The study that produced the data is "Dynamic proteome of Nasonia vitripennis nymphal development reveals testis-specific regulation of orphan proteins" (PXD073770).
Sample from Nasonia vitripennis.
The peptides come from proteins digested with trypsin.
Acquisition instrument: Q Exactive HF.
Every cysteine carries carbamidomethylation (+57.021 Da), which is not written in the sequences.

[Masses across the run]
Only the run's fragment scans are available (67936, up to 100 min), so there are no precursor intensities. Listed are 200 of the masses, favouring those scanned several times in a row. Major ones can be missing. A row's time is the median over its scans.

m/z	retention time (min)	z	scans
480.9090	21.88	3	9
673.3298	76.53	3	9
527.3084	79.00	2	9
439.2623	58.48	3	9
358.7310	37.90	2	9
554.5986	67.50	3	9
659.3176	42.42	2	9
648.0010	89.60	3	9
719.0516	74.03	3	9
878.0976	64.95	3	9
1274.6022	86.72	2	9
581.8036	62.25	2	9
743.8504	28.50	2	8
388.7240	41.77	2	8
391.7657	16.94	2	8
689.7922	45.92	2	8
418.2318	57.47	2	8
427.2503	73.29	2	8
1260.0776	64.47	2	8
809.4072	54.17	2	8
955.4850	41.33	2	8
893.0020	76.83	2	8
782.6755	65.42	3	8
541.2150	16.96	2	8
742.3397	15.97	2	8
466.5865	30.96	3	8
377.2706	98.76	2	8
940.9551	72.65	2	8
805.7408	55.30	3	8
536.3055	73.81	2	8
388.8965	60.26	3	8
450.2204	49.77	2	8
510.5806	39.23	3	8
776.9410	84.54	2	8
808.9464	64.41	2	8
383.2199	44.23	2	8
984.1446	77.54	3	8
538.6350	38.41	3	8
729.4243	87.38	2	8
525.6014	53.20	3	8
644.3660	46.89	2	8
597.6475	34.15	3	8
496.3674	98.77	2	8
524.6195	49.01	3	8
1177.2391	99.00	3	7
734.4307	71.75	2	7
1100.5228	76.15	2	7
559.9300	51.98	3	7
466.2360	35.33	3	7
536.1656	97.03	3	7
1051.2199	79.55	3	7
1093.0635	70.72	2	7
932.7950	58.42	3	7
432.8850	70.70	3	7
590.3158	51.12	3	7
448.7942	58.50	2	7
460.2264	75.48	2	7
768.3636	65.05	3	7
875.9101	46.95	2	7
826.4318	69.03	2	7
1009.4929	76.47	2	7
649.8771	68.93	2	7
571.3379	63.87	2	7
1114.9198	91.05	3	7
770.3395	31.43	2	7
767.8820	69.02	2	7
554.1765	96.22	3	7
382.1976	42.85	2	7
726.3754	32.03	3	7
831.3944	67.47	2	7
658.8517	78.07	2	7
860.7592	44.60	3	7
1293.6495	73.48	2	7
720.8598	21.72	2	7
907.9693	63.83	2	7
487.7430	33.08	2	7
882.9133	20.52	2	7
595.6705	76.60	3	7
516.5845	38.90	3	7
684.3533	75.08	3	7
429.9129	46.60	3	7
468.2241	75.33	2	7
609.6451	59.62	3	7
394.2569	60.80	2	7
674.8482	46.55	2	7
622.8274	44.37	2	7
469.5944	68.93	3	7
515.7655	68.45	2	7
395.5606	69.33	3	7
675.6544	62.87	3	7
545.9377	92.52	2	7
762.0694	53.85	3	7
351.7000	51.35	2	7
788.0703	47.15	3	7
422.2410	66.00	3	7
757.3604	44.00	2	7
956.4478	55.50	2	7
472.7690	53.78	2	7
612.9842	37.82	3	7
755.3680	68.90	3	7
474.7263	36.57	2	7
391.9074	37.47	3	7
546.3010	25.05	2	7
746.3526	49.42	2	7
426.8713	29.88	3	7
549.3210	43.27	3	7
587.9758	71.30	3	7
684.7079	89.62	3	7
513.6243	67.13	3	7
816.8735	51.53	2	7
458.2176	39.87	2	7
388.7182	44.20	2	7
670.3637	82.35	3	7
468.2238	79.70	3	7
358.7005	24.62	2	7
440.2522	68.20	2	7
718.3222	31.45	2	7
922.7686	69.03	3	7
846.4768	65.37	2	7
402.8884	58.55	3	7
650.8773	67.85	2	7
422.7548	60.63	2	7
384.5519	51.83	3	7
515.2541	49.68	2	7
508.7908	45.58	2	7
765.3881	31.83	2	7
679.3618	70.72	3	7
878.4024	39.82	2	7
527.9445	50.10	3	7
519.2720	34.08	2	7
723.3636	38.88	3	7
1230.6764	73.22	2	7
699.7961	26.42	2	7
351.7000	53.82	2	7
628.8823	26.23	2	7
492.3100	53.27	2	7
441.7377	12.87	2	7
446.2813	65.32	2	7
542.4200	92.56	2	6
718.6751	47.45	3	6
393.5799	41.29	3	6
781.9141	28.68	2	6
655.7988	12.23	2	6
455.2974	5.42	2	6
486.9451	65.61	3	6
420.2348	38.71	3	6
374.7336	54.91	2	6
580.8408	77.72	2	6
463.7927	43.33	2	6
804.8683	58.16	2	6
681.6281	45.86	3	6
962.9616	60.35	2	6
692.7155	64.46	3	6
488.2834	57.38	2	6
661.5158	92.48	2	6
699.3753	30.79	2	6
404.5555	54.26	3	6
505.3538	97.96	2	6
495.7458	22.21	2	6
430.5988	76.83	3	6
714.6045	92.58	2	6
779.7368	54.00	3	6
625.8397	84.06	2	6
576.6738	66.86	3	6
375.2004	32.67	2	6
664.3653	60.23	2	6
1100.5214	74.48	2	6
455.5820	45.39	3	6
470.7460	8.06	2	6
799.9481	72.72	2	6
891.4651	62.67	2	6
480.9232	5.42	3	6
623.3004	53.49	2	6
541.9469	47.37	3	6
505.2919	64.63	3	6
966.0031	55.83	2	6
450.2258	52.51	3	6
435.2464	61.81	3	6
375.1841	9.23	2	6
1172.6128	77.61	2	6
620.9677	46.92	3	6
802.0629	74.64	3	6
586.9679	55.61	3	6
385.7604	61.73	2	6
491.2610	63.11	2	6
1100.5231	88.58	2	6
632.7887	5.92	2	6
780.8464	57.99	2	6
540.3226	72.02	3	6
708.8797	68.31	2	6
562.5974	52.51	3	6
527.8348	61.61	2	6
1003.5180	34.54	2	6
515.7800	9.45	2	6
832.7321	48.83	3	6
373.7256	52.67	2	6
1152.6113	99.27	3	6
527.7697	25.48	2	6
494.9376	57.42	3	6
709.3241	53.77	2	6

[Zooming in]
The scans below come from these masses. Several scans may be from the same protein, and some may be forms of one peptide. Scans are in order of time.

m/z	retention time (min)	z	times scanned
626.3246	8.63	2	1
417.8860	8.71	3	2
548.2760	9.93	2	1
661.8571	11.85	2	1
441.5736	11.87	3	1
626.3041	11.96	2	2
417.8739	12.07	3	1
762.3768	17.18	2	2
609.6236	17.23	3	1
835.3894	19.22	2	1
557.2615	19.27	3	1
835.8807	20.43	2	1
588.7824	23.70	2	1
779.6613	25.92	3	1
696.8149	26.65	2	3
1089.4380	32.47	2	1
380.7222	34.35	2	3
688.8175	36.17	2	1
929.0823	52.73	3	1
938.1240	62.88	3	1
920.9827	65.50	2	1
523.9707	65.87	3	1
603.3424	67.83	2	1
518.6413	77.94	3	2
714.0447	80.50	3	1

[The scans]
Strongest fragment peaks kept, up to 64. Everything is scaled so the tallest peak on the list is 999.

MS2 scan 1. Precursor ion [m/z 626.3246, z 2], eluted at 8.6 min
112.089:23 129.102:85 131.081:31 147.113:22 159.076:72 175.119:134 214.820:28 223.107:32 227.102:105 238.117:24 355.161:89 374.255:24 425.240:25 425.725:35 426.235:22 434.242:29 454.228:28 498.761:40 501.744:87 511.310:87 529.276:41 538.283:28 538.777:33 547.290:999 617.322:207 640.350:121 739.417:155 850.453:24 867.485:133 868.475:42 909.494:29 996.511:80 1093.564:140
Match: GTPEQVEHAKR
How sure: 99%
Source protein: K Homology domain-containing protein (A0A7M7G4H1)
Assignments: 175.119 [y1 +R], 374.255 [y3 +AK], 511.310 [y4 +H], 640.350 [y5 +E], 739.417 [y6 +V], 867.485 [y7 +Q], 434.242 [y7^2], 996.511 [y8 +E], 498.761 [y8^2], 1093.564 [y9 +P], 547.290 [y9^2], 159.076 [b2 +GT], 850.453 [y7-NH3], 425.240 [y7-H2O^2], 425.725 [y7-NH3^2], 538.283 [y9-H2O^2], 538.777 [y9-NH3^2], 238.117 [b3-H2O], 131.081 [a2], 617.322 [precursor-H2O^2], 227.102 [internal PE], 355.161 [internal PEQ], 454.228 [internal PEQV]

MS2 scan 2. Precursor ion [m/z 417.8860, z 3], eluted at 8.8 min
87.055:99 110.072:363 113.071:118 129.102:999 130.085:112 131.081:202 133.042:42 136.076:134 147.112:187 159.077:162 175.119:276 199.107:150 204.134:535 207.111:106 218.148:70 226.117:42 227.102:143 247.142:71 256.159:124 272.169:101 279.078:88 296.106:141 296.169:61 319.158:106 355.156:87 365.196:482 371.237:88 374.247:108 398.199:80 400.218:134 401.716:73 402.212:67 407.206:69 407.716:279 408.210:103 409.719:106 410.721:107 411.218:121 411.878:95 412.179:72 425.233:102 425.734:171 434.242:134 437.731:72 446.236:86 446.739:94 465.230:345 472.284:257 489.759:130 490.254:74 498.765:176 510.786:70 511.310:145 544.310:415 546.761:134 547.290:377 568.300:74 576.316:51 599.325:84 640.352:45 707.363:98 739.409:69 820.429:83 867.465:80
Same neutral mass as scan 1, at another charge and at about the same time. The peaks in common include scan 1's b2, y1, y3, y4, y5, y7^2, y8^2 and y9^2.
Match: GTPEQVEHAKR
How sure: 99%
Source protein: K Homology domain-containing protein (A0A7M7G4H1)
Assignments: 175.119 [y1 +R], 374.247 [y3 +AK], 511.310 [y4 +H], 256.159 [y4^2], 640.352 [y5 +E], 434.242 [y7^2 +QV], 498.765 [y8^2 +E], 547.290 [y9^2 +P], 365.196 [y9^3], 159.077 [b2 +GT], 425.734 [y7-NH3^2], 489.759 [y8-H2O^2], 490.254 [y8-NH3^2], 131.081 [a2], 411.878 [precursor-H2O^3], 110.072 [immonium H]

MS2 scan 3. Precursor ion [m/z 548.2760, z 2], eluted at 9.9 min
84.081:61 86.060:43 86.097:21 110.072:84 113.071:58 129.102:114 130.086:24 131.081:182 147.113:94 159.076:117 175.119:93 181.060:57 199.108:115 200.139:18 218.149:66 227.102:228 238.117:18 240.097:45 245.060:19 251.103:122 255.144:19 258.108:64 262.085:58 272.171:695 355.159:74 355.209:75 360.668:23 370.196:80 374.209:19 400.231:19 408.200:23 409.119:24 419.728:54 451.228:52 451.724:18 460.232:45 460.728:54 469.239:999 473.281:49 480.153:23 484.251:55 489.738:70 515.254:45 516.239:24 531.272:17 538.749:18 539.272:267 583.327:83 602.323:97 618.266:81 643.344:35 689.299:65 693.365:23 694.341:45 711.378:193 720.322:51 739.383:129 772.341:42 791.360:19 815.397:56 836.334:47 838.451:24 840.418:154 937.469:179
Compared with scan 1, this peptide measures about 156.10 Da lighter. Recurring here: that scan's b2. Shifted by that mass: that scan's y4 to 355.209 (y3 here), y5 to 484.251 (y4 here), y7 to 711.378 (y6 here), y8 to 840.418 (y7 here), y9 to 937.469 (y8 here).
Match: GTPEQVEHAK
How sure: 99%
Source protein: K Homology domain-containing protein (A0A7M7G4H1)
Assignments: 147.113 [y1 +K], 218.149 [y2 +A], 355.209 [y3 +H], 484.251 [y4 +E], 711.378 [y6 +QV], 840.418 [y7 +E], 937.469 [y8 +P], 469.239 [y8^2], 159.076 [b2 +GT], 129.102 [y1-H2O], 130.086 [y1-NH3], 200.139 [y2-H2O], 693.365 [y6-H2O], 460.232 [y8-H2O^2], 460.728 [y8-NH3^2], 238.117 [b3-H2O], 131.081 [a2], 539.272 [precursor-H2O^2], 199.108 [internal TP], 227.102 [internal PE], 240.097 [internal EQ-H2O], 258.108 [internal EQ], 355.159 [internal PEQ], 84.081 [immonium K-NH3], 110.072 [immonium H]
Probable second peptide in the scan: NM(+15.99)M(+15.99)AACDPR (2+, m/z 549.21): 175.119 [y1], 262.085 [b2], 272.171 [y2], 409.119 [b3], 618.266 [y5], 689.299 [y6], 836.334 [y7]

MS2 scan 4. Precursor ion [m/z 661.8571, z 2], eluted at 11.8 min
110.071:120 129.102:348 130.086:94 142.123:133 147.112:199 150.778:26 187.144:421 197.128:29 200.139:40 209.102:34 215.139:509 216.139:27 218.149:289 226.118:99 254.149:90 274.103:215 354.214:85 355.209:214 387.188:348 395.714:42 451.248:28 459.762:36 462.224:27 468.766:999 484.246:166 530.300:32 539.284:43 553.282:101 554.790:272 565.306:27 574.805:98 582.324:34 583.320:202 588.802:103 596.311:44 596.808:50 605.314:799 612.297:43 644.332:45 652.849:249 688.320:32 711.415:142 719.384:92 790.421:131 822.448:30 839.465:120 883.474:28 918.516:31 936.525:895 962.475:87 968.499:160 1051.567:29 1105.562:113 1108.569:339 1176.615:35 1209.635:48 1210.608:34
Match: ITGDPQKVEHAK
How sure: 99%
Source protein: K Homology domain-containing protein (A0A7M7G4H1)
Assignments: 147.112 [y1 +K], 218.149 [y2 +A], 355.209 [y3 +H], 583.320 [y5 +VE], 711.415 [y6 +K], 936.525 [y8 +PQ], 468.766 [y8^2], 1108.569 [y10 +GD], 554.790 [y10^2], 605.314 [y11^2 +T], 215.139 [b2 +IT], 387.188 [b4 +GD], 612.297 [b6 +PQ], 839.465 [b8 +KV], 968.499 [b9 +E], 1105.562 [b10 +H], 553.282 [b10^2], 588.802 [b11^2 +A], 129.102 [y1-H2O], 130.086 [y1-NH3], 200.139 [y2-H2O], 565.306 [y5-H2O], 918.516 [y8-H2O], 459.762 [y8-H2O^2], 596.311 [y11-H2O^2], 596.808 [y11-NH3^2], 197.128 [b2-H2O], 254.149 [b3-H2O], 187.144 [a2], 652.849 [precursor-H2O^2], 209.102 [internal HA], 226.118 [internal PQ], 274.103 [internal TGD], 354.214 [internal PQK], 582.324 [internal PQKVE], 719.384 [internal PQKVEH], 110.071 [immonium H]

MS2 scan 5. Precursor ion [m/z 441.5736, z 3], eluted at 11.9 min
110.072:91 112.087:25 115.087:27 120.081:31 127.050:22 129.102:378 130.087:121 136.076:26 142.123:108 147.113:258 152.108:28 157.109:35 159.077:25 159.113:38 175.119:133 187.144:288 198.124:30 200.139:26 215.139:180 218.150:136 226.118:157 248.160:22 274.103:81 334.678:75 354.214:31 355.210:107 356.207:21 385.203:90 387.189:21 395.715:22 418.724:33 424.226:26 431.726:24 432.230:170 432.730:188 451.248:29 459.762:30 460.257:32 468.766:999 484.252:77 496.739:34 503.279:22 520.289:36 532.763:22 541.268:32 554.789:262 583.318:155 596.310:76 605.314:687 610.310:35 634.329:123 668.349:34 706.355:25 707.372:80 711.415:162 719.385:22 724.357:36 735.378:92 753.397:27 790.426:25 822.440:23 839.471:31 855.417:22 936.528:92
The same neutral mass as scan 4, in a different charge state and at about the same time. Recurring here: scan 4's y2, y3, y5, y6, y8, y8^2, y10^2 and y11^2.
Match: ITGDPQKVEHAK
How sure: 99%
Source protein: K Homology domain-containing protein (A0A7M7G4H1)
Assignments: 147.113 [y1 +K], 218.150 [y2 +A], 355.210 [y3 +H], 484.252 [y4 +E], 583.318 [y5 +V], 711.415 [y6 +K], 356.207 [y6^2], 936.528 [y8 +PQ], 468.766 [y8^2], 554.789 [y10^2 +GD], 605.314 [y11^2 +T], 215.139 [b2 +IT], 387.189 [b4 +GD], 839.471 [b8], 129.102 [y1-H2O], 130.087 [y1-NH3], 200.139 [y2-H2O], 459.762 [y8-H2O^2], 460.257 [y8-NH3^2], 596.310 [y11-H2O^2], 822.440 [b8-NH3], 187.144 [a2], 159.077 [internal TG], 198.124 [internal PQ-CO], 226.118 [internal PQ], 274.103 [internal TGD], 354.214 [internal PQK], 719.385 [internal PQKVEH], 110.072 [immonium H]

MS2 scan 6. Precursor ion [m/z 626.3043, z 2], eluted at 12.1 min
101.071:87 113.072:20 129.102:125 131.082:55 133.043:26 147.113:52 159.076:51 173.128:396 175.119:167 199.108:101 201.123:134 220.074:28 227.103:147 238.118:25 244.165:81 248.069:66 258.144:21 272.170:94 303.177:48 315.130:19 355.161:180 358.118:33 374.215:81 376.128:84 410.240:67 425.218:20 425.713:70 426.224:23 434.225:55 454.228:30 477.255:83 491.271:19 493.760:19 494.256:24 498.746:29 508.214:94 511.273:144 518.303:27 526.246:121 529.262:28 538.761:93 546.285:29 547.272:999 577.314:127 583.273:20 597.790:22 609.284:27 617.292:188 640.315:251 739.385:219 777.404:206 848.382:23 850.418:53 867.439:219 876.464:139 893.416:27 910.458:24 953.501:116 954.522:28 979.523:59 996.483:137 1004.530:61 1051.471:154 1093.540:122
Match: GTPEQVEHAQR
How sure: 90%
Source protein: K Homology domain-containing protein (A0A7M7G4H1)
Assignments: 175.119 [y1 +R], 303.177 [y2 +Q], 374.215 [y3 +A], 511.273 [y4 +H], 640.315 [y5 +E], 739.385 [y6 +V], 867.439 [y7 +Q], 434.225 [y7^2], 996.483 [y8 +E], 498.746 [y8^2], 1093.540 [y9 +P], 547.272 [y9^2], 597.790 [y10^2 +T], 159.076 [b2 +GT], 850.418 [y7-NH3], 425.218 [y7-H2O^2], 425.713 [y7-NH3^2], 538.761 [y9-NH3^2], 238.118 [b3-H2O], 131.082 [a2], 199.108 [internal TP], 227.103 [internal PE], 355.161 [internal PEQ], 454.228 [internal PEQV], 583.273 [internal PEQVE], 101.071 [immonium Q]

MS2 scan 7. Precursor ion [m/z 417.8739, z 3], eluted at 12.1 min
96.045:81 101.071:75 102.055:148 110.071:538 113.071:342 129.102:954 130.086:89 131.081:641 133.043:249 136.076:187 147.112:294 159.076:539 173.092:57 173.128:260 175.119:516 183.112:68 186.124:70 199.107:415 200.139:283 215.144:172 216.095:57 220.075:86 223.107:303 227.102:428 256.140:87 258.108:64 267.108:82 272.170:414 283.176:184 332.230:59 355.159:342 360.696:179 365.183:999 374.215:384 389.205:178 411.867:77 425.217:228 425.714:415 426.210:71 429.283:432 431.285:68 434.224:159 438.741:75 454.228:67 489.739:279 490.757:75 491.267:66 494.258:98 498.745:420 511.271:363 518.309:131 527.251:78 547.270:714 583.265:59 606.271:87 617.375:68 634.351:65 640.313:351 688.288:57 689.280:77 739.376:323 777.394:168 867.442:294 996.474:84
The same neutral mass as scan 6, in a different charge state and at about the same time. The peaks in common include scan 6's y4, y5, y6, y7, y7^2, y8, y8^2 and y9^2.
Match: GTPEQVEHAQR
How sure: 99%
Source protein: K Homology domain-containing protein (A0A7M7G4H1)
Assignments: 175.119 [y1 +R], 374.215 [y3 +AQ], 511.271 [y4 +H], 256.140 [y4^2], 640.313 [y5 +E], 739.376 [y6 +V], 867.442 [y7 +Q], 434.224 [y7^2], 996.474 [y8 +E], 498.745 [y8^2], 547.270 [y9^2 +P], 365.183 [y9^3], 159.076 [b2 +GT], 425.217 [y7-H2O^2], 425.714 [y7-NH3^2], 489.739 [y8-H2O^2], 131.081 [a2], 411.867 [precursor-H2O^3], 199.107 [internal TP], 227.102 [internal PE], 258.108 [internal EQ], 267.108 [internal EH], 355.159 [internal PEQ], 454.228 [internal PEQV], 101.071 [immonium Q], 102.055 [immonium E], 110.071 [immonium H]

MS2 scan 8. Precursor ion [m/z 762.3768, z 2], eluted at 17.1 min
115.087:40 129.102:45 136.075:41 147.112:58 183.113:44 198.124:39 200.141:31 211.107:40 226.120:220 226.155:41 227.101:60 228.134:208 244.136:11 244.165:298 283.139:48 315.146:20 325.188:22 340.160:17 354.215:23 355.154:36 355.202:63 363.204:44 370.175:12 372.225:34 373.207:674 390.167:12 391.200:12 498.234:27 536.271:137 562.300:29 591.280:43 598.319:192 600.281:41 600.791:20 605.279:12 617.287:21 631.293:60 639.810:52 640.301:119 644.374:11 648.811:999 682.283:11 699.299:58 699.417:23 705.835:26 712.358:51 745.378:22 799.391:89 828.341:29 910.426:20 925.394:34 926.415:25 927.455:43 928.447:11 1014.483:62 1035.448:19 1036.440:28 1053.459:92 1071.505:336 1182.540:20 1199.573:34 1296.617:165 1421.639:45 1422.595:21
Match: INPQGSQSNPEQPK
How sure: 99%
Source protein: K Homology domain-containing protein (A0A7M7G4H1)
Assignments: 147.112 [y1 +K], 244.165 [y2 +P], 372.225 [y3 +Q], 598.319 [y5 +PE], 712.358 [y6 +N], 799.391 [y7 +S], 927.455 [y8 +Q], 1014.483 [y9 +S], 1071.505 [y10 +G], 1199.573 [y11 +Q], 600.281 [y11^2], 1296.617 [y12 +P], 648.811 [y12^2], 705.835 [y13^2 +N], 228.134 [b2 +IN], 325.188 [b3 +P], 129.102 [y1-H2O], 226.155 [y2-H2O], 354.215 [y3-H2O], 355.202 [y3-NH3], 391.200 [y7-H2O^2], 910.426 [y8-NH3], 1182.540 [y11-NH3], 591.280 [y11-H2O^2], 639.810 [y12-H2O^2], 640.301 [y12-NH3^2], 211.107 [b2-NH3], 200.141 [a2], 198.124 [internal PQ-CO], 226.120 [internal PQ], 227.101 [internal PE], 283.139 [internal PQG], 340.160 [internal NPQ], 370.175 [internal PQGS], 498.234 [internal PQGSQ]

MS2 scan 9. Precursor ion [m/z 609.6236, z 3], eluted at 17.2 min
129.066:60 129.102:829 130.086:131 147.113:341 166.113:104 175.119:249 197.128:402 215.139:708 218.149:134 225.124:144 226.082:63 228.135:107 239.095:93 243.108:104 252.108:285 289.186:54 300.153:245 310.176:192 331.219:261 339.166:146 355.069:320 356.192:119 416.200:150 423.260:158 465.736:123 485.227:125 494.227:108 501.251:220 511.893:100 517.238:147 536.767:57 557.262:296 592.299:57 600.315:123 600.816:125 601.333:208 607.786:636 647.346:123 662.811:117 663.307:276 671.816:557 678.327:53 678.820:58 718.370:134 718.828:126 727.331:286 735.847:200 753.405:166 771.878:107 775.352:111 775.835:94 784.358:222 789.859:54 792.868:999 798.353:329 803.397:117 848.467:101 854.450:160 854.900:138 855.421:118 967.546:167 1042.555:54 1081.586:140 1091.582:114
Match: EINQQTGAHCELDRR
How sure: 99%
Source protein: K Homology domain-containing protein (A0A7M7G4H1)
Assignments: 175.119 [y1 +R], 331.219 [y2 +R], 166.113 [y2^2], 557.262 [y9^2], 607.786 [y10^2 +T], 671.816 [y11^2 +Q], 735.847 [y12^2 +Q], 792.868 [y13^2 +N], 662.811 [y11-H2O^2], 663.307 [y11-NH3^2], 727.331 [y12-NH3^2], 784.358 [y13-NH3^2], 225.124 [b2-H2O], 339.166 [b3-H2O], 215.139 [a2], 129.066 [internal GA], 228.135 [internal IN], 243.108 [internal NQ], 356.192 [internal INQ]

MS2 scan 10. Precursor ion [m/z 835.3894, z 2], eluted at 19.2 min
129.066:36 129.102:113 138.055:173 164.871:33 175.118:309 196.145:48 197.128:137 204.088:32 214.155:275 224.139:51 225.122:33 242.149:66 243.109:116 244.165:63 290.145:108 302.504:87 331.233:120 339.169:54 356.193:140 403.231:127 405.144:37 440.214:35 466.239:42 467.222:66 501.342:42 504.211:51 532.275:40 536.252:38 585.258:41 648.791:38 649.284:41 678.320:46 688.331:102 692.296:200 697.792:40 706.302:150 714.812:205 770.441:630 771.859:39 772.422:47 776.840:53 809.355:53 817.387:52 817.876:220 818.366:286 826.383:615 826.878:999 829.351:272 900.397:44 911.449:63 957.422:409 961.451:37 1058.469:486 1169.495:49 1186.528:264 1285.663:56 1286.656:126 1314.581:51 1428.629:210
Match: QINQQTGAHCELDR
How sure: 99%
Source protein: K Homology domain-containing protein (A0A7M7G4H1)
Assignments: 175.118 [y1 +R], 290.145 [y2 +D], 403.231 [y3 +L], 532.275 [y4 +E], 692.296 [y5 +C], 829.351 [y6 +H], 900.397 [y7 +A], 957.422 [y8 +G], 1058.469 [y9 +T], 1186.528 [y10 +Q], 1314.581 [y11 +Q], 1428.629 [y12 +N], 714.812 [y12^2], 242.149 [b2 +QI], 356.193 [b3 +N], 1169.495 [y10-NH3], 585.258 [y10-NH3^2], 648.791 [y11-H2O^2], 649.284 [y11-NH3^2], 706.302 [y12-NH3^2], 224.139 [b2-H2O], 225.122 [b2-NH3], 339.169 [b3-NH3], 466.239 [b4-H2O], 467.222 [b4-NH3], 961.451 [b9-NH3], 214.155 [a2], 826.383 [precursor-H2O^2], 826.878 [precursor-NH3^2], 129.066 [internal GA], 243.109 [internal NQ]

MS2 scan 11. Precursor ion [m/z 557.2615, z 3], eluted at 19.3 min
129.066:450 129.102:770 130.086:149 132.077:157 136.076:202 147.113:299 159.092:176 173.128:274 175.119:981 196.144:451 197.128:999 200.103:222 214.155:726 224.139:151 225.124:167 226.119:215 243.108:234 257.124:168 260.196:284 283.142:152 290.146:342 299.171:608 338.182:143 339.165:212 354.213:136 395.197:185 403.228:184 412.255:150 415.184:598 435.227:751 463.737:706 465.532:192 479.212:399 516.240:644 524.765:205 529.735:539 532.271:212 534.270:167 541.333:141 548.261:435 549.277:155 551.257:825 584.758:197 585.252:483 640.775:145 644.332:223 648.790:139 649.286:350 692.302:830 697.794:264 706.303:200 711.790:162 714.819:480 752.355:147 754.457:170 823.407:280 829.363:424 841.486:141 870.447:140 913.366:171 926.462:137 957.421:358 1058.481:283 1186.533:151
Same neutral mass as scan 10, at another charge and at about the same time. The peaks in common include scan 10's y3, y4, y5, y6, y8, y9, y10 and y12^2.
Match: QINQQTGAHCELDR
How sure: 99%
Source protein: K Homology domain-containing protein (A0A7M7G4H1)
Assignments: 175.119 [y1 +R], 290.146 [y2 +D], 403.228 [y3 +L], 532.271 [y4 +E], 692.302 [y5 +C], 829.363 [y6 +H], 415.184 [y6^2], 957.421 [y8 +GA], 479.212 [y8^2], 1058.481 [y9 +T], 529.735 [y9^2], 1186.533 [y10 +Q], 714.819 [y12^2 +NQ], 584.758 [y10-H2O^2], 585.252 [y10-NH3^2], 648.790 [y11-H2O^2], 649.286 [y11-NH3^2], 706.303 [y12-NH3^2], 224.139 [b2-H2O], 225.124 [b2-NH3], 338.182 [b3-H2O], 339.165 [b3-NH3], 823.407 [b8-H2O], 214.155 [a2], 551.257 [precursor-H2O^3], 129.066 [internal GA], 243.108 [internal NQ], 257.124 [internal QQ]

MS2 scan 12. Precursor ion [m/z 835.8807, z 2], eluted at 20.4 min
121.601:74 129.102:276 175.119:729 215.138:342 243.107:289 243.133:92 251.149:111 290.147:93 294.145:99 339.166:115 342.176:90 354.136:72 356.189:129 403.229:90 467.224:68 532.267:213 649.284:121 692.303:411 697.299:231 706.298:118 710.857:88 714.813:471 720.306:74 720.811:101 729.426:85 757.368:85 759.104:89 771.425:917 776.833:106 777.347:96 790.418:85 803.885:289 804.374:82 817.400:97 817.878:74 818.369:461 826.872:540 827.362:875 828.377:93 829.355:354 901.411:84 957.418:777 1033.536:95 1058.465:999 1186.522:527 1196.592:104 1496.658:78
Match: EINQQTGAHCELDR
How sure: 99%
Source protein: K Homology domain-containing protein (A0A7M7G4H1)
Assignments: 175.119 [y1 +R], 290.147 [y2 +D], 403.229 [y3 +L], 532.267 [y4 +E], 692.303 [y5 +C], 829.355 [y6 +H], 957.418 [y8 +GA], 1058.465 [y9 +T], 1186.522 [y10 +Q], 714.813 [y12^2 +NQ], 243.133 [b2 +EI], 649.284 [y11-NH3^2], 706.298 [y12-NH3^2], 339.166 [b3-H2O], 467.224 [b4-H2O], 215.138 [a2], 826.872 [precursor-H2O^2], 827.362 [precursor-NH3^2], 243.107 [internal NQ]

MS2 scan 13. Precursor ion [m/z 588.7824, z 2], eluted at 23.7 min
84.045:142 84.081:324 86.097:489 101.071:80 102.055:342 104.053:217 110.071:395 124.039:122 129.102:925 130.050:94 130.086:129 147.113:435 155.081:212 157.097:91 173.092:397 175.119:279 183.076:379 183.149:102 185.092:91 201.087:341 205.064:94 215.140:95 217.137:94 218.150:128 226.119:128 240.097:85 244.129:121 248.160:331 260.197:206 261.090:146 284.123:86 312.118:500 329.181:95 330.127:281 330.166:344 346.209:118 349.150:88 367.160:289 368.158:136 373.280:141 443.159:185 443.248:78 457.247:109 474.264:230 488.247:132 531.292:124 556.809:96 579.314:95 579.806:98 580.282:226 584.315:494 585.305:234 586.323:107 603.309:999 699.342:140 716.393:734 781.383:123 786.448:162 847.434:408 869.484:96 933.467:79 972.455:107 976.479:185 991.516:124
Match: EAEMIEQQAK
How sure: 99%
Source protein: K Homology domain-containing protein (A0A7M7G4H1)
Assignments: 147.113 [y1 +K], 218.150 [y2 +A], 346.209 [y3 +Q], 474.264 [y4 +Q], 603.309 [y5 +E], 716.393 [y6 +I], 847.434 [y7 +M], 976.479 [y8 +E], 201.087 [b2 +EA], 330.127 [b3 +E], 129.102 [y1-H2O], 130.086 [y1-NH3], 329.181 [y3-NH3], 183.076 [b2-H2O], 312.118 [b3-H2O], 443.159 [b4-H2O], 102.055 [a1], 173.092 [a2], 261.090 [internal EM], 84.045 [immonium E-H2O], 84.081 [immonium K-NH3], 86.097 [immonium L/I], 101.071 [immonium Q], 104.053 [immonium M]

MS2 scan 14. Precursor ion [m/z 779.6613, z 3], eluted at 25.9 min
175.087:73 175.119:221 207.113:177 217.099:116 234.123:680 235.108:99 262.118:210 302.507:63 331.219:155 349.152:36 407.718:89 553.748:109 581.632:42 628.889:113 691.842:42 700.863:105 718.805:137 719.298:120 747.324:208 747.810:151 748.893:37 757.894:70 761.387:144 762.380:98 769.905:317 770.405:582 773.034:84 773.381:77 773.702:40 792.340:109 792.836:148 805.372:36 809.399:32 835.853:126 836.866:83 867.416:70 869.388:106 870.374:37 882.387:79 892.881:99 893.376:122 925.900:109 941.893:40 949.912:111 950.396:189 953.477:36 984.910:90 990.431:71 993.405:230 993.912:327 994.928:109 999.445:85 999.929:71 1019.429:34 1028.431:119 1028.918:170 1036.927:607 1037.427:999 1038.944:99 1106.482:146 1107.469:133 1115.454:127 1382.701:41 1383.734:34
Match: NFSSNNSFSQDGNSESGEDRR via the M+3 peak
How sure: 85%
Alternative assignments: NFSSNN(+0.98)SFSQDGNSESGEDRR via the M+2 peak, probability 5%; NFSSN(+0.98)NSFSQDGNSESGEDRR via the M+2 peak, probability 5%
Source protein: K Homology domain-containing protein (A0A7M7G4H1)
Assignments, taking the likeliest candidate: 175.119 [y1 +R], 331.219 [y2 +R], 1106.482 [y10], 553.748 [y10^2], 718.805 [y13^2 +SQD], 792.340 [y14^2 +F], 835.853 [y15^2 +S], 892.881 [y16^2 +N], 949.912 [y17^2 +N], 993.405 [y18^2 +S], 1036.927 [y19^2 +S], 262.118 [b2 +NF], 349.152 [b3 +S], 984.910 [y18-NH3^2], 1028.431 [y19-NH3^2], 234.123 [a2], 792.836 [y14^2+i], 893.376 [y16^2+i], 993.912 [y18^2+i], 1037.427 [y19^2+i]

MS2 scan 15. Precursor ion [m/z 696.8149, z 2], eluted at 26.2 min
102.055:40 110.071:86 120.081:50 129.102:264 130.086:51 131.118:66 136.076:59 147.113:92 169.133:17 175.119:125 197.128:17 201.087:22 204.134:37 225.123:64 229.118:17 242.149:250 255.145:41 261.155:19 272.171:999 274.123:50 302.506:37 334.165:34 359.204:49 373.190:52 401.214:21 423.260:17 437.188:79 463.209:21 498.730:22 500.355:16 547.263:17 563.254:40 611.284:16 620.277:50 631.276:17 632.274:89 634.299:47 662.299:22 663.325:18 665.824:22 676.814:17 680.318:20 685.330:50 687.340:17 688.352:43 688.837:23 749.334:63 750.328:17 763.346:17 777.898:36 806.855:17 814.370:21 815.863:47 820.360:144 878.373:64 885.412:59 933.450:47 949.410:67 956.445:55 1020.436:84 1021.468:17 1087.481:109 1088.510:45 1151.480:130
Match: IQMAAESGGM(+15.99)PER
How sure: 98%
Source protein: K Homology domain-containing protein (A0A7M7G4H1)
Assignments: 175.119 [y1 +R], 401.214 [y3 +PE], 662.299 [y6 +GGM(+15.99)], 749.334 [y7 +S], 878.373 [y8 +E], 949.410 [y9 +A], 1020.436 [y10 +A], 1151.480 [y11 +M], 242.149 [b2 +IQ], 373.190 [b3 +M], 685.330 [y7-CH4SO], 814.370 [y8-CH4SO], 885.412 [y9-CH4SO], 956.445 [y10-CH4SO], 1087.481 [y11-CH4SO], 631.276 [y12-H2O^2], 225.123 [b2-NH3], 274.123 [internal MAA], 102.055 [immonium E]

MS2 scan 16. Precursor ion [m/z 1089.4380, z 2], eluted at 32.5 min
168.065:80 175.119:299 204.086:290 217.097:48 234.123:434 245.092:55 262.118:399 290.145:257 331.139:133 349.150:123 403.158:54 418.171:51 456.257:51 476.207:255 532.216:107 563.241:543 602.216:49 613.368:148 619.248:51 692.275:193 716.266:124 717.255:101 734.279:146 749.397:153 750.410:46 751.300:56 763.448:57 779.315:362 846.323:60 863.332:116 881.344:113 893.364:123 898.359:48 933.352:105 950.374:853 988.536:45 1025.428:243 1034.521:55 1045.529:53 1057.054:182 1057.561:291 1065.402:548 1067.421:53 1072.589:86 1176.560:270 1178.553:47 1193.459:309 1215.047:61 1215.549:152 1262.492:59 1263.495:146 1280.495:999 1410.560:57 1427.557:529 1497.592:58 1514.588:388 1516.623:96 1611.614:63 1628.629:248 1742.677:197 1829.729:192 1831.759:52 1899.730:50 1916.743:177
Match: NFSSNNSFSQDGNSESGEDR
How sure: 99%
Source protein: K Homology domain-containing protein (A0A7M7G4H1)
Assignments: 175.119 [y1 +R], 290.145 [y2 +D], 476.207 [y4 +GE], 563.241 [y5 +S], 692.275 [y6 +E], 779.315 [y7 +S], 893.364 [y8 +N], 950.374 [y9 +G], 1065.402 [y10 +D], 1193.459 [y11 +Q], 1280.495 [y12 +S], 1427.557 [y13 +F], 1514.588 [y14 +S], 1628.629 [y15 +N], 1742.677 [y16 +N], 1829.729 [y17 +S], 1916.743 [y18 +S], 262.118 [b2 +NF], 349.150 [b3 +S], 751.300 [b7], 898.359 [b8 +F], 933.352 [y9-NH3], 1262.492 [y12-H2O], 1497.592 [y14-NH3], 1611.614 [y15-NH3], 863.332 [y16-NH3^2], 1899.730 [y18-NH3], 245.092 [b2-NH3], 331.139 [b3-H2O], 418.171 [b4-H2O], 532.216 [b5-H2O], 734.279 [b7-NH3], 881.344 [b8-NH3], 234.123 [a2], 403.158 [internal SSNN]

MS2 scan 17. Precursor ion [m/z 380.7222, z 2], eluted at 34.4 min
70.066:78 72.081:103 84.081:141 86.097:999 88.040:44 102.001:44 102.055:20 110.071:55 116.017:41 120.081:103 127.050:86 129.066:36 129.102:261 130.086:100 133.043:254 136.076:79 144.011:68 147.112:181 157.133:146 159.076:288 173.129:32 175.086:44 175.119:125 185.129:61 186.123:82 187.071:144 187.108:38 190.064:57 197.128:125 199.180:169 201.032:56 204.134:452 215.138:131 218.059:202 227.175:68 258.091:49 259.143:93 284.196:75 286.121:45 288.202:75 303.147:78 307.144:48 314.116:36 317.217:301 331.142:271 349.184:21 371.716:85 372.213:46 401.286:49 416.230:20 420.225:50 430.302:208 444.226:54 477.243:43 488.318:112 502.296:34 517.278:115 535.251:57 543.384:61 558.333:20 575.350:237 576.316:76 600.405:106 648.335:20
Match: CGIIIGK
How sure: 99%
Source protein: K Homology domain-containing protein (A0A7M7G4H1)
Assignments: 147.112 [y1 +K], 204.134 [y2 +G], 317.217 [y3 +I], 430.302 [y4 +I], 543.384 [y5 +I], 600.405 [y6 +G], 218.059 [b2 +CG], 331.142 [b3 +I], 444.226 [b4 +I], 129.102 [y1-H2O], 130.086 [y1-NH3], 186.123 [y2-H2O], 187.108 [y2-NH3], 133.043 [a1], 190.064 [a2], 303.147 [a3], 416.230 [a4], 371.716 [precursor-H2O^2], 372.213 [precursor-NH3^2], 199.180 [internal II-CO], 227.175 [internal II], 284.196 [internal GII], 84.081 [immonium K-NH3], 86.097 [immonium L/I]

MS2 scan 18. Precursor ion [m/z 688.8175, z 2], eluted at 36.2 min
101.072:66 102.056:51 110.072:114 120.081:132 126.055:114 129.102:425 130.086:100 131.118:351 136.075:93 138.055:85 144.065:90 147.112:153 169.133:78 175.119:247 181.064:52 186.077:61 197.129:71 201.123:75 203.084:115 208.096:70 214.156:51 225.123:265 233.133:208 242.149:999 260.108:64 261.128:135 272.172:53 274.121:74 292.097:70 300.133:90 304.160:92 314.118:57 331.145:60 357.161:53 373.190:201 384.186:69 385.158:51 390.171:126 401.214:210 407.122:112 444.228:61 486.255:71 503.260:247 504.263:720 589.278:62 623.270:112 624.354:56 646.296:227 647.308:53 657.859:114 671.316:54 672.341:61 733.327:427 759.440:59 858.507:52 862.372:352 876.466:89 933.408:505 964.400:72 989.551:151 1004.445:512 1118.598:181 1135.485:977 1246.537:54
Compared with scan 15, this peptide measures about 15.99 Da lighter. Recurring here: scan 15's b2, b3, y1 and y3. Moved by the same mass: that scan's y6 to 646.296, y7 to 733.327, y8 to 862.372, y9 to 933.408, y10 to 1004.445.
Match: IQMAAESGGMPER
How sure: 99%
Source protein: K Homology domain-containing protein (A0A7M7G4H1)
Assignments: 175.119 [y1 +R], 304.160 [y2 +E], 401.214 [y3 +P], 589.278 [y5 +GM], 646.296 [y6 +G], 733.327 [y7 +S], 862.372 [y8 +E], 933.408 [y9 +A], 1004.445 [y10 +A], 1135.485 [y11 +M], 242.149 [b2 +IQ], 373.190 [b3 +M], 444.228 [b4 +A], 384.186 [y3-NH3], 623.270 [y12-H2O^2], 225.123 [b2-NH3], 214.156 [a2], 203.084 [internal MA], 260.108 [internal QM], 274.121 [internal MAA], 331.145 [internal QMA], 101.072 [immonium Q], 102.056 [immonium E]

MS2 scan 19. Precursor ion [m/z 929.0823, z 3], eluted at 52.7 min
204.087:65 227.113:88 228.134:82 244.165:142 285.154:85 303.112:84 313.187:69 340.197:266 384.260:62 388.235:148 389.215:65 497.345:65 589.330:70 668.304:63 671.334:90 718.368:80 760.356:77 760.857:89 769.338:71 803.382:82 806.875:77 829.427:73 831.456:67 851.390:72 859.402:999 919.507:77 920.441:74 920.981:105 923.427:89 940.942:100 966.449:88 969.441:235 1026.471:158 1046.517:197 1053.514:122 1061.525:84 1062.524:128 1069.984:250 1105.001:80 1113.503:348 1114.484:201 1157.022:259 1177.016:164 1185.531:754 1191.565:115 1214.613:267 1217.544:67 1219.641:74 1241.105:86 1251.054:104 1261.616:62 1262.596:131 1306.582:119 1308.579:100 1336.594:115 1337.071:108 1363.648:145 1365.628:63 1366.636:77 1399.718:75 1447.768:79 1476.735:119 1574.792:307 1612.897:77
Match: LGGGMGSSSNGYPTGRPNEYGGWDVNR
How sure: 99%
Source protein: K Homology domain-containing protein (A0A7M7G4H1)
Assignments: 388.235 [y3 +VNR], 803.382 [y7], 966.449 [y8 +Y], 1306.582 [y11 +PNE], 760.356 [y13^2 +GR], 859.402 [y15^2 +PT], 940.942 [y16^2 +Y], 969.441 [y17^2 +G], 1026.471 [y18^2 +N], 1069.984 [y19^2 +S], 1113.503 [y20^2 +S], 1157.022 [y21^2 +S], 1185.531 [y22^2 +G], 1251.054 [y23^2 +M], 1336.594 [y26^2 +GGG], 228.134 [b3 +LGG], 285.154 [b4 +G], 671.334 [y5-H2O], 1105.001 [y20-NH3^2], 1177.016 [y22-NH3^2], 303.112 [internal GGGM], 760.857 [y13^2+i]

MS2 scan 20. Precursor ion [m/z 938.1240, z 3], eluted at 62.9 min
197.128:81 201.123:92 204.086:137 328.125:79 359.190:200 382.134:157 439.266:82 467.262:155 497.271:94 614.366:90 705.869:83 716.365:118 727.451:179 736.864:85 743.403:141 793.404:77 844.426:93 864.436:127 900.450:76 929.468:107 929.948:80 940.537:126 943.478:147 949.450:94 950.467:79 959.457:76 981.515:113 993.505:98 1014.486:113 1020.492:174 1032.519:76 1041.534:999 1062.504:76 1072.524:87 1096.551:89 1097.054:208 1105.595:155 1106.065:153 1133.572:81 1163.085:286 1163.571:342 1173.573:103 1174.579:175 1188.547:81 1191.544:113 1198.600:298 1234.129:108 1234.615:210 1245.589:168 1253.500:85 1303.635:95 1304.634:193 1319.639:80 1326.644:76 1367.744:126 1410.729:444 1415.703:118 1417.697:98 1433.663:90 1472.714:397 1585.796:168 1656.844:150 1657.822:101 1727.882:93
Match: GNSSAADQPVSAAALGGICNEDIRVPDK
How sure: 99%
Source protein: K Homology domain-containing protein (A0A7M7G4H1)
Assignments: 359.190 [y3 +PDK], 614.366 [y5 +RV], 727.451 [y6 +I], 1245.589 [y10], 1415.703 [y12 +GI], 1472.714 [y13 +G], 736.864 [y13^2], 1585.796 [y14 +L], 793.404 [y14^2], 1656.844 [y15 +A], 1727.882 [y16 +A], 864.436 [y16^2], 943.478 [y18^2 +SA], 1041.534 [y20^2 +PV], 1163.085 [y22^2 +DQ], 1198.600 [y23^2 +A], 1234.129 [y24^2 +A], 1032.519 [y20-H2O^2], 1096.551 [y21-H2O^2], 1097.054 [y21-NH3^2], 328.125 [b4-H2O], 197.128 [internal PV], 497.271 [internal PVSAAA]

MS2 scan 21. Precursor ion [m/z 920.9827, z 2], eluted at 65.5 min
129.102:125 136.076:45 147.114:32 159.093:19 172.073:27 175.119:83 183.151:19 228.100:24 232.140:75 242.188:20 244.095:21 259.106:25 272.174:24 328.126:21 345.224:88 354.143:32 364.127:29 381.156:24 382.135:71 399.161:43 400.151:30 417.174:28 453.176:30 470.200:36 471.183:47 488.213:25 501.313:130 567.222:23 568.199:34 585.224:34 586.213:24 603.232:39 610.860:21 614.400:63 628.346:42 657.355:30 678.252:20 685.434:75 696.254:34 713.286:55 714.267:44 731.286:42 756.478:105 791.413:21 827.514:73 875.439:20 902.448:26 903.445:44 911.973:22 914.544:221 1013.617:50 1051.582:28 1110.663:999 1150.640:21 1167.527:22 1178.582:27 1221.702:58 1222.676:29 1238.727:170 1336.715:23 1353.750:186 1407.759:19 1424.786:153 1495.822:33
Match: GNSSAADQPVSAAALGVIGR
How sure: 99%
Source protein: a variant or close relative of K Homology domain-containing protein (A0A7M7G4H1)
Assignments: 175.119 [y1 +R], 232.140 [y2 +G], 345.224 [y3 +I], 501.313 [y5 +GV], 614.400 [y6 +L], 685.434 [y7 +A], 756.478 [y8 +A], 827.514 [y9 +A], 914.544 [y10 +S], 1013.617 [y11 +V], 1110.663 [y12 +P], 1238.727 [y13 +Q], 1353.750 [y14 +D], 1424.786 [y15 +A], 1495.822 [y16 +A], 172.073 [b2 +GN], 259.106 [b3 +S], 417.174 [b5 +SA], 488.213 [b6 +A], 603.232 [b7 +D], 731.286 [b8 +Q], 1221.702 [y13-NH3], 610.860 [y13-H2O^2], 1336.715 [y14-NH3], 1407.759 [y15-NH3], 328.126 [b4-H2O], 399.161 [b5-H2O], 400.151 [b5-NH3], 470.200 [b6-H2O], 471.183 [b6-NH3], 585.224 [b7-H2O], 586.213 [b7-NH3], 713.286 [b8-H2O], 714.267 [b8-NH3], 911.973 [precursor-H2O^2], 244.095 [internal DQ]

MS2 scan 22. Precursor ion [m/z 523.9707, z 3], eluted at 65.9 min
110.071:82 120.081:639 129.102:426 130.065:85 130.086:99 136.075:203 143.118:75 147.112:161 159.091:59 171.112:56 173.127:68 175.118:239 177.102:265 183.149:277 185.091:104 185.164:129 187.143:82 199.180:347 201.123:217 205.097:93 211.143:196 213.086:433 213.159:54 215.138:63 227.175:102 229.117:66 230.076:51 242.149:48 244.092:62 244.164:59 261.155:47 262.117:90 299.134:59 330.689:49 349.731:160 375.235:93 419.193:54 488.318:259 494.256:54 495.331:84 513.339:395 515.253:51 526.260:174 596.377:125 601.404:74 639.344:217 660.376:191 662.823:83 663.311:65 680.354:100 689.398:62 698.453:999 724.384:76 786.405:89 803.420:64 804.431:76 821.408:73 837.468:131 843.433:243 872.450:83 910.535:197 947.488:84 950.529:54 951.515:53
Match: KLASIM(+15.99)PDPLLSLR
How sure: 99%
Source protein: K Homology domain-containing protein (A0A7M7G4H1)
Assignments: 175.118 [y1 +R], 375.235 [y3 +SL], 488.318 [y4 +L], 601.404 [y5 +L], 698.453 [y6 +P], 349.731 [y6^2], 910.535 [y8 +PD], 513.339 [b5], 660.376 [b6 +M(+15.99)], 330.689 [b6^2], 872.450 [b8 +PD], 495.331 [b5-H2O], 596.377 [b6-CH4SO], 689.398 [b13-H2O^2], 419.193 [internal ASIM(+15.99)]
Probable second peptide in the scan: GFGFITYSR (2+, m/z 524.27): 205.097 [b2], 262.117 [b3], 526.260 [y4], 639.344 [y5], 843.433 [y7]

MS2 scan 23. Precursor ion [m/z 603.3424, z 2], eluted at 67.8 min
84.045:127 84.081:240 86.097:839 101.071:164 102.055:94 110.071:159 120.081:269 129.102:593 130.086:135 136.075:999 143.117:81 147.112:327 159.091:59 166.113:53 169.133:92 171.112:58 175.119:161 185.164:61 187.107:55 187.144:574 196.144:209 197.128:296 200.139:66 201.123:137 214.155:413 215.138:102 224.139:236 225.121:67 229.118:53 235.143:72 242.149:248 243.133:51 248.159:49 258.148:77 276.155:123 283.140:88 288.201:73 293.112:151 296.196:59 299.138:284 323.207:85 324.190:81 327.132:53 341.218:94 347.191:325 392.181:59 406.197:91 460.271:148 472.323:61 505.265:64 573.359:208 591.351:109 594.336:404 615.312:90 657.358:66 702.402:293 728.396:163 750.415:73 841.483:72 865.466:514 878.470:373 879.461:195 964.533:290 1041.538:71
Match: QLVYELIAEK
How sure: 99%
Source protein: K Homology domain-containing protein (A0A7M7G4H1)
Assignments: 147.112 [y1 +K], 276.155 [y2 +E], 347.191 [y3 +A], 460.271 [y4 +I], 573.359 [y5 +L], 702.402 [y6 +E], 865.466 [y7 +Y], 964.533 [y8 +V], 242.149 [b2 +QL], 341.218 [b3 +V], 129.102 [y1-H2O], 130.086 [y1-NH3], 258.148 [y2-H2O], 224.139 [b2-H2O], 225.121 [b2-NH3], 323.207 [b3-H2O], 324.190 [b3-NH3], 615.312 [b5-H2O], 728.396 [b6-H2O], 841.483 [b7-H2O], 101.071 [a1], 214.155 [a2], 594.336 [precursor-H2O^2], 215.138 [internal EL-CO], 243.133 [internal EL], 293.112 [internal YE], 392.181 [internal VYE], 406.197 [internal YEL], 505.265 [internal LVYE], 84.045 [immonium E-H2O], 84.081 [immonium K-NH3], 86.097 [immonium L/I], 102.055 [immonium E], 136.075 [immonium Y]
Probable second peptide in the scan: YYGAYDLLAR (2+, m/z 602.80): 175.119 [y1], 327.132 [b2], 472.323 [y4], 750.415 [y6], 878.470 [y8], 1041.538 [y9]

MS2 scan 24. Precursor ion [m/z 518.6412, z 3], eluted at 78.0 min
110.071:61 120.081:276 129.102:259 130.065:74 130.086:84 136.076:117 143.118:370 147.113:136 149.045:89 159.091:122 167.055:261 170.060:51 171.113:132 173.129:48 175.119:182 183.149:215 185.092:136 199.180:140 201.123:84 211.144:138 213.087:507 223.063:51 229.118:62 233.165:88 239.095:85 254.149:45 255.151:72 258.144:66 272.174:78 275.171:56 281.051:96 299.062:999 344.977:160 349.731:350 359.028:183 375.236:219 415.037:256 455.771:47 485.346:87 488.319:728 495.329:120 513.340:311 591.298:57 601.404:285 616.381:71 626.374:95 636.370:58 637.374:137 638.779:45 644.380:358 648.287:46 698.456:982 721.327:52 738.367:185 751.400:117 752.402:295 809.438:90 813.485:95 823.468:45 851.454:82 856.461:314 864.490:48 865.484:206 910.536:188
Compared with scan 22, the neutral mass is about 15.99 Da lighter. The peaks in common include scan 22's b5, y1, y3, y4, y5, y6, y6^2 and y8. Moved by the same mass: that scan's b6 to 644.380, b8 to 856.461.
Match: KLASIMPDPLLSLR
How sure: 99%
Source protein: K Homology domain-containing protein (A0A7M7G4H1)
Assignments: 175.119 [y1 +R], 375.236 [y3 +SL], 488.319 [y4 +L], 601.404 [y5 +L], 698.456 [y6 +P], 349.731 [y6^2], 813.485 [y7 +D], 910.536 [y8 +P], 455.771 [y8^2], 513.340 [b5], 644.380 [b6 +M], 856.461 [b8 +PD], 495.329 [b5-H2O], 626.374 [b6-H2O], 485.346 [a5], 616.381 [a6]

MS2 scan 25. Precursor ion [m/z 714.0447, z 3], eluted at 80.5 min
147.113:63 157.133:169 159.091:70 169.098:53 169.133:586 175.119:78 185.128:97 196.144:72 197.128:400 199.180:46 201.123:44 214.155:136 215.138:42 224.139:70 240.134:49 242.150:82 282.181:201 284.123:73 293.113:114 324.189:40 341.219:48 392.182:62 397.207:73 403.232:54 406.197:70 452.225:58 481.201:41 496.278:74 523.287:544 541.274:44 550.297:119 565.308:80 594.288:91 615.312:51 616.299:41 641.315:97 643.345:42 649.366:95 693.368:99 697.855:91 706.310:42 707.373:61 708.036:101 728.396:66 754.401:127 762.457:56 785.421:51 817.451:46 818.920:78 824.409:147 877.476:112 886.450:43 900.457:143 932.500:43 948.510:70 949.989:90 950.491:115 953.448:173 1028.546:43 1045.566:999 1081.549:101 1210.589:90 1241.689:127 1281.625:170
Compared with scan 23, this peptide measures about 934.44 Da heavier. Shared peaks include scan 23's b2 and b3. Moved by the same mass: that scan's y1 to 1081.549 (y8 here), y2 to 1210.589 (y9 here), y3 to 1281.625 (y10 here).
Match: QLVYELIAEKEMQLYNR
How sure: 99%
Source protein: K Homology domain-containing protein (A0A7M7G4H1)
Assignments: 175.119 [y1 +R], 452.225 [y3 +YN], 565.308 [y4 +L], 693.368 [y5 +Q], 824.409 [y6 +M], 953.448 [y7 +E], 1081.549 [y8 +K], 541.274 [y8^2], 1210.589 [y9 +E], 1281.625 [y10 +A], 641.315 [y10^2], 697.855 [y11^2 +I], 754.401 [y12^2 +L], 818.920 [y13^2 +E], 900.457 [y14^2 +Y], 949.989 [y15^2 +V], 242.150 [b2 +QL], 341.219 [b3 +V], 224.139 [b2-H2O], 324.189 [b3-NH3], 615.312 [b5-H2O], 616.299 [b5-NH3], 728.396 [b6-H2O], 214.155 [a2], 708.036 [precursor-H2O^3], 392.182 [internal VYE], 406.197 [internal YEL], 950.491 [y15^2+i]
Probable second peptide in the scan: ALPVPADIVFAANK (2+, m/z 713.41): 147.113 [y1], 185.128 [b2], 282.181 [b3], 403.232 [y4], 550.297 [y5], 649.366 [y6], 877.476 [y8], 948.510 [y9], 1045.566 [y10], 1241.689 [y12]

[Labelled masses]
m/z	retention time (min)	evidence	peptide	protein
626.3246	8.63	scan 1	GTPEQVEHAKR	K Homology domain-containing protein (A0A7M7G4H1)
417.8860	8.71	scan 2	GTPEQVEHAKR	K Homology domain-containing protein (A0A7M7G4H1)
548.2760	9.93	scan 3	GTPEQVEHAK	K Homology domain-containing protein (A0A7M7G4H1)
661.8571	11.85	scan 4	ITGDPQKVEHAK	K Homology domain-containing protein (A0A7M7G4H1)
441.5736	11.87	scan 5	ITGDPQKVEHAK	K Homology domain-containing protein (A0A7M7G4H1)
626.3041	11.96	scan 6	GTPEQVEHAQR	K Homology domain-containing protein (A0A7M7G4H1)
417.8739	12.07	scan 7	GTPEQVEHAQR	K Homology domain-containing protein (A0A7M7G4H1)
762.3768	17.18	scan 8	INPQGSQSNPEQPK	K Homology domain-containing protein (A0A7M7G4H1)
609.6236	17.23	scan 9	EINQQTGAHCELDRR	K Homology domain-containing protein (A0A7M7G4H1)
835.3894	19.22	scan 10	QINQQTGAHCELDR	K Homology domain-containing protein (A0A7M7G4H1)
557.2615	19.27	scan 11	QINQQTGAHCELDR	K Homology domain-containing protein (A0A7M7G4H1)
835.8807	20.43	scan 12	EINQQTGAHCELDR	K Homology domain-containing protein (A0A7M7G4H1)
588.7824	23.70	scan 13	EAEMIEQQAK	K Homology domain-containing protein (A0A7M7G4H1)
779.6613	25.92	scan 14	NFSSNNSFSQDGNSESGEDRR via the M+3 peak	K Homology domain-containing protein (A0A7M7G4H1)
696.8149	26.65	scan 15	IQMAAESGGM(+15.99)PER	K Homology domain-containing protein (A0A7M7G4H1)
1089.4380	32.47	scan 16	NFSSNNSFSQDGNSESGEDR	K Homology domain-containing protein (A0A7M7G4H1)
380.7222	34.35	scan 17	CGIIIGK	K Homology domain-containing protein (A0A7M7G4H1)
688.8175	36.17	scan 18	IQMAAESGGMPER	K Homology domain-containing protein (A0A7M7G4H1)
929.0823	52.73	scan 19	LGGGMGSSSNGYPTGRPNEYGGWDVNR	K Homology domain-containing protein (A0A7M7G4H1)
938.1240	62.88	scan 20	GNSSAADQPVSAAALGGICNEDIRVPDK	K Homology domain-containing protein (A0A7M7G4H1)
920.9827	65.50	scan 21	GNSSAADQPVSAAALGVIGR	a variant or close relative of K Homology domain-containing protein (A0A7M7G4H1)
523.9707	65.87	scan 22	KLASIM(+15.99)PDPLLSLR	K Homology domain-containing protein (A0A7M7G4H1)
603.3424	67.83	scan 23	QLVYELIAEK	K Homology domain-containing protein (A0A7M7G4H1)
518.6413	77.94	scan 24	KLASIMPDPLLSLR	K Homology domain-containing protein (A0A7M7G4H1)
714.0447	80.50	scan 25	QLVYELIAEKEMQLYNR	K Homology domain-containing protein (A0A7M7G4H1)

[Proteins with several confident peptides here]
- Scans 1, 2, 3, 4, 5, 6, 7, 8, 9, 10, 11, 12, 13, 14, 15, 16, 17, 18, 19, 20, 21, 22, 23, 24 and 25: 19 peptides of K Homology domain-containing protein (A0A7M7G4H1) or of its close relatives.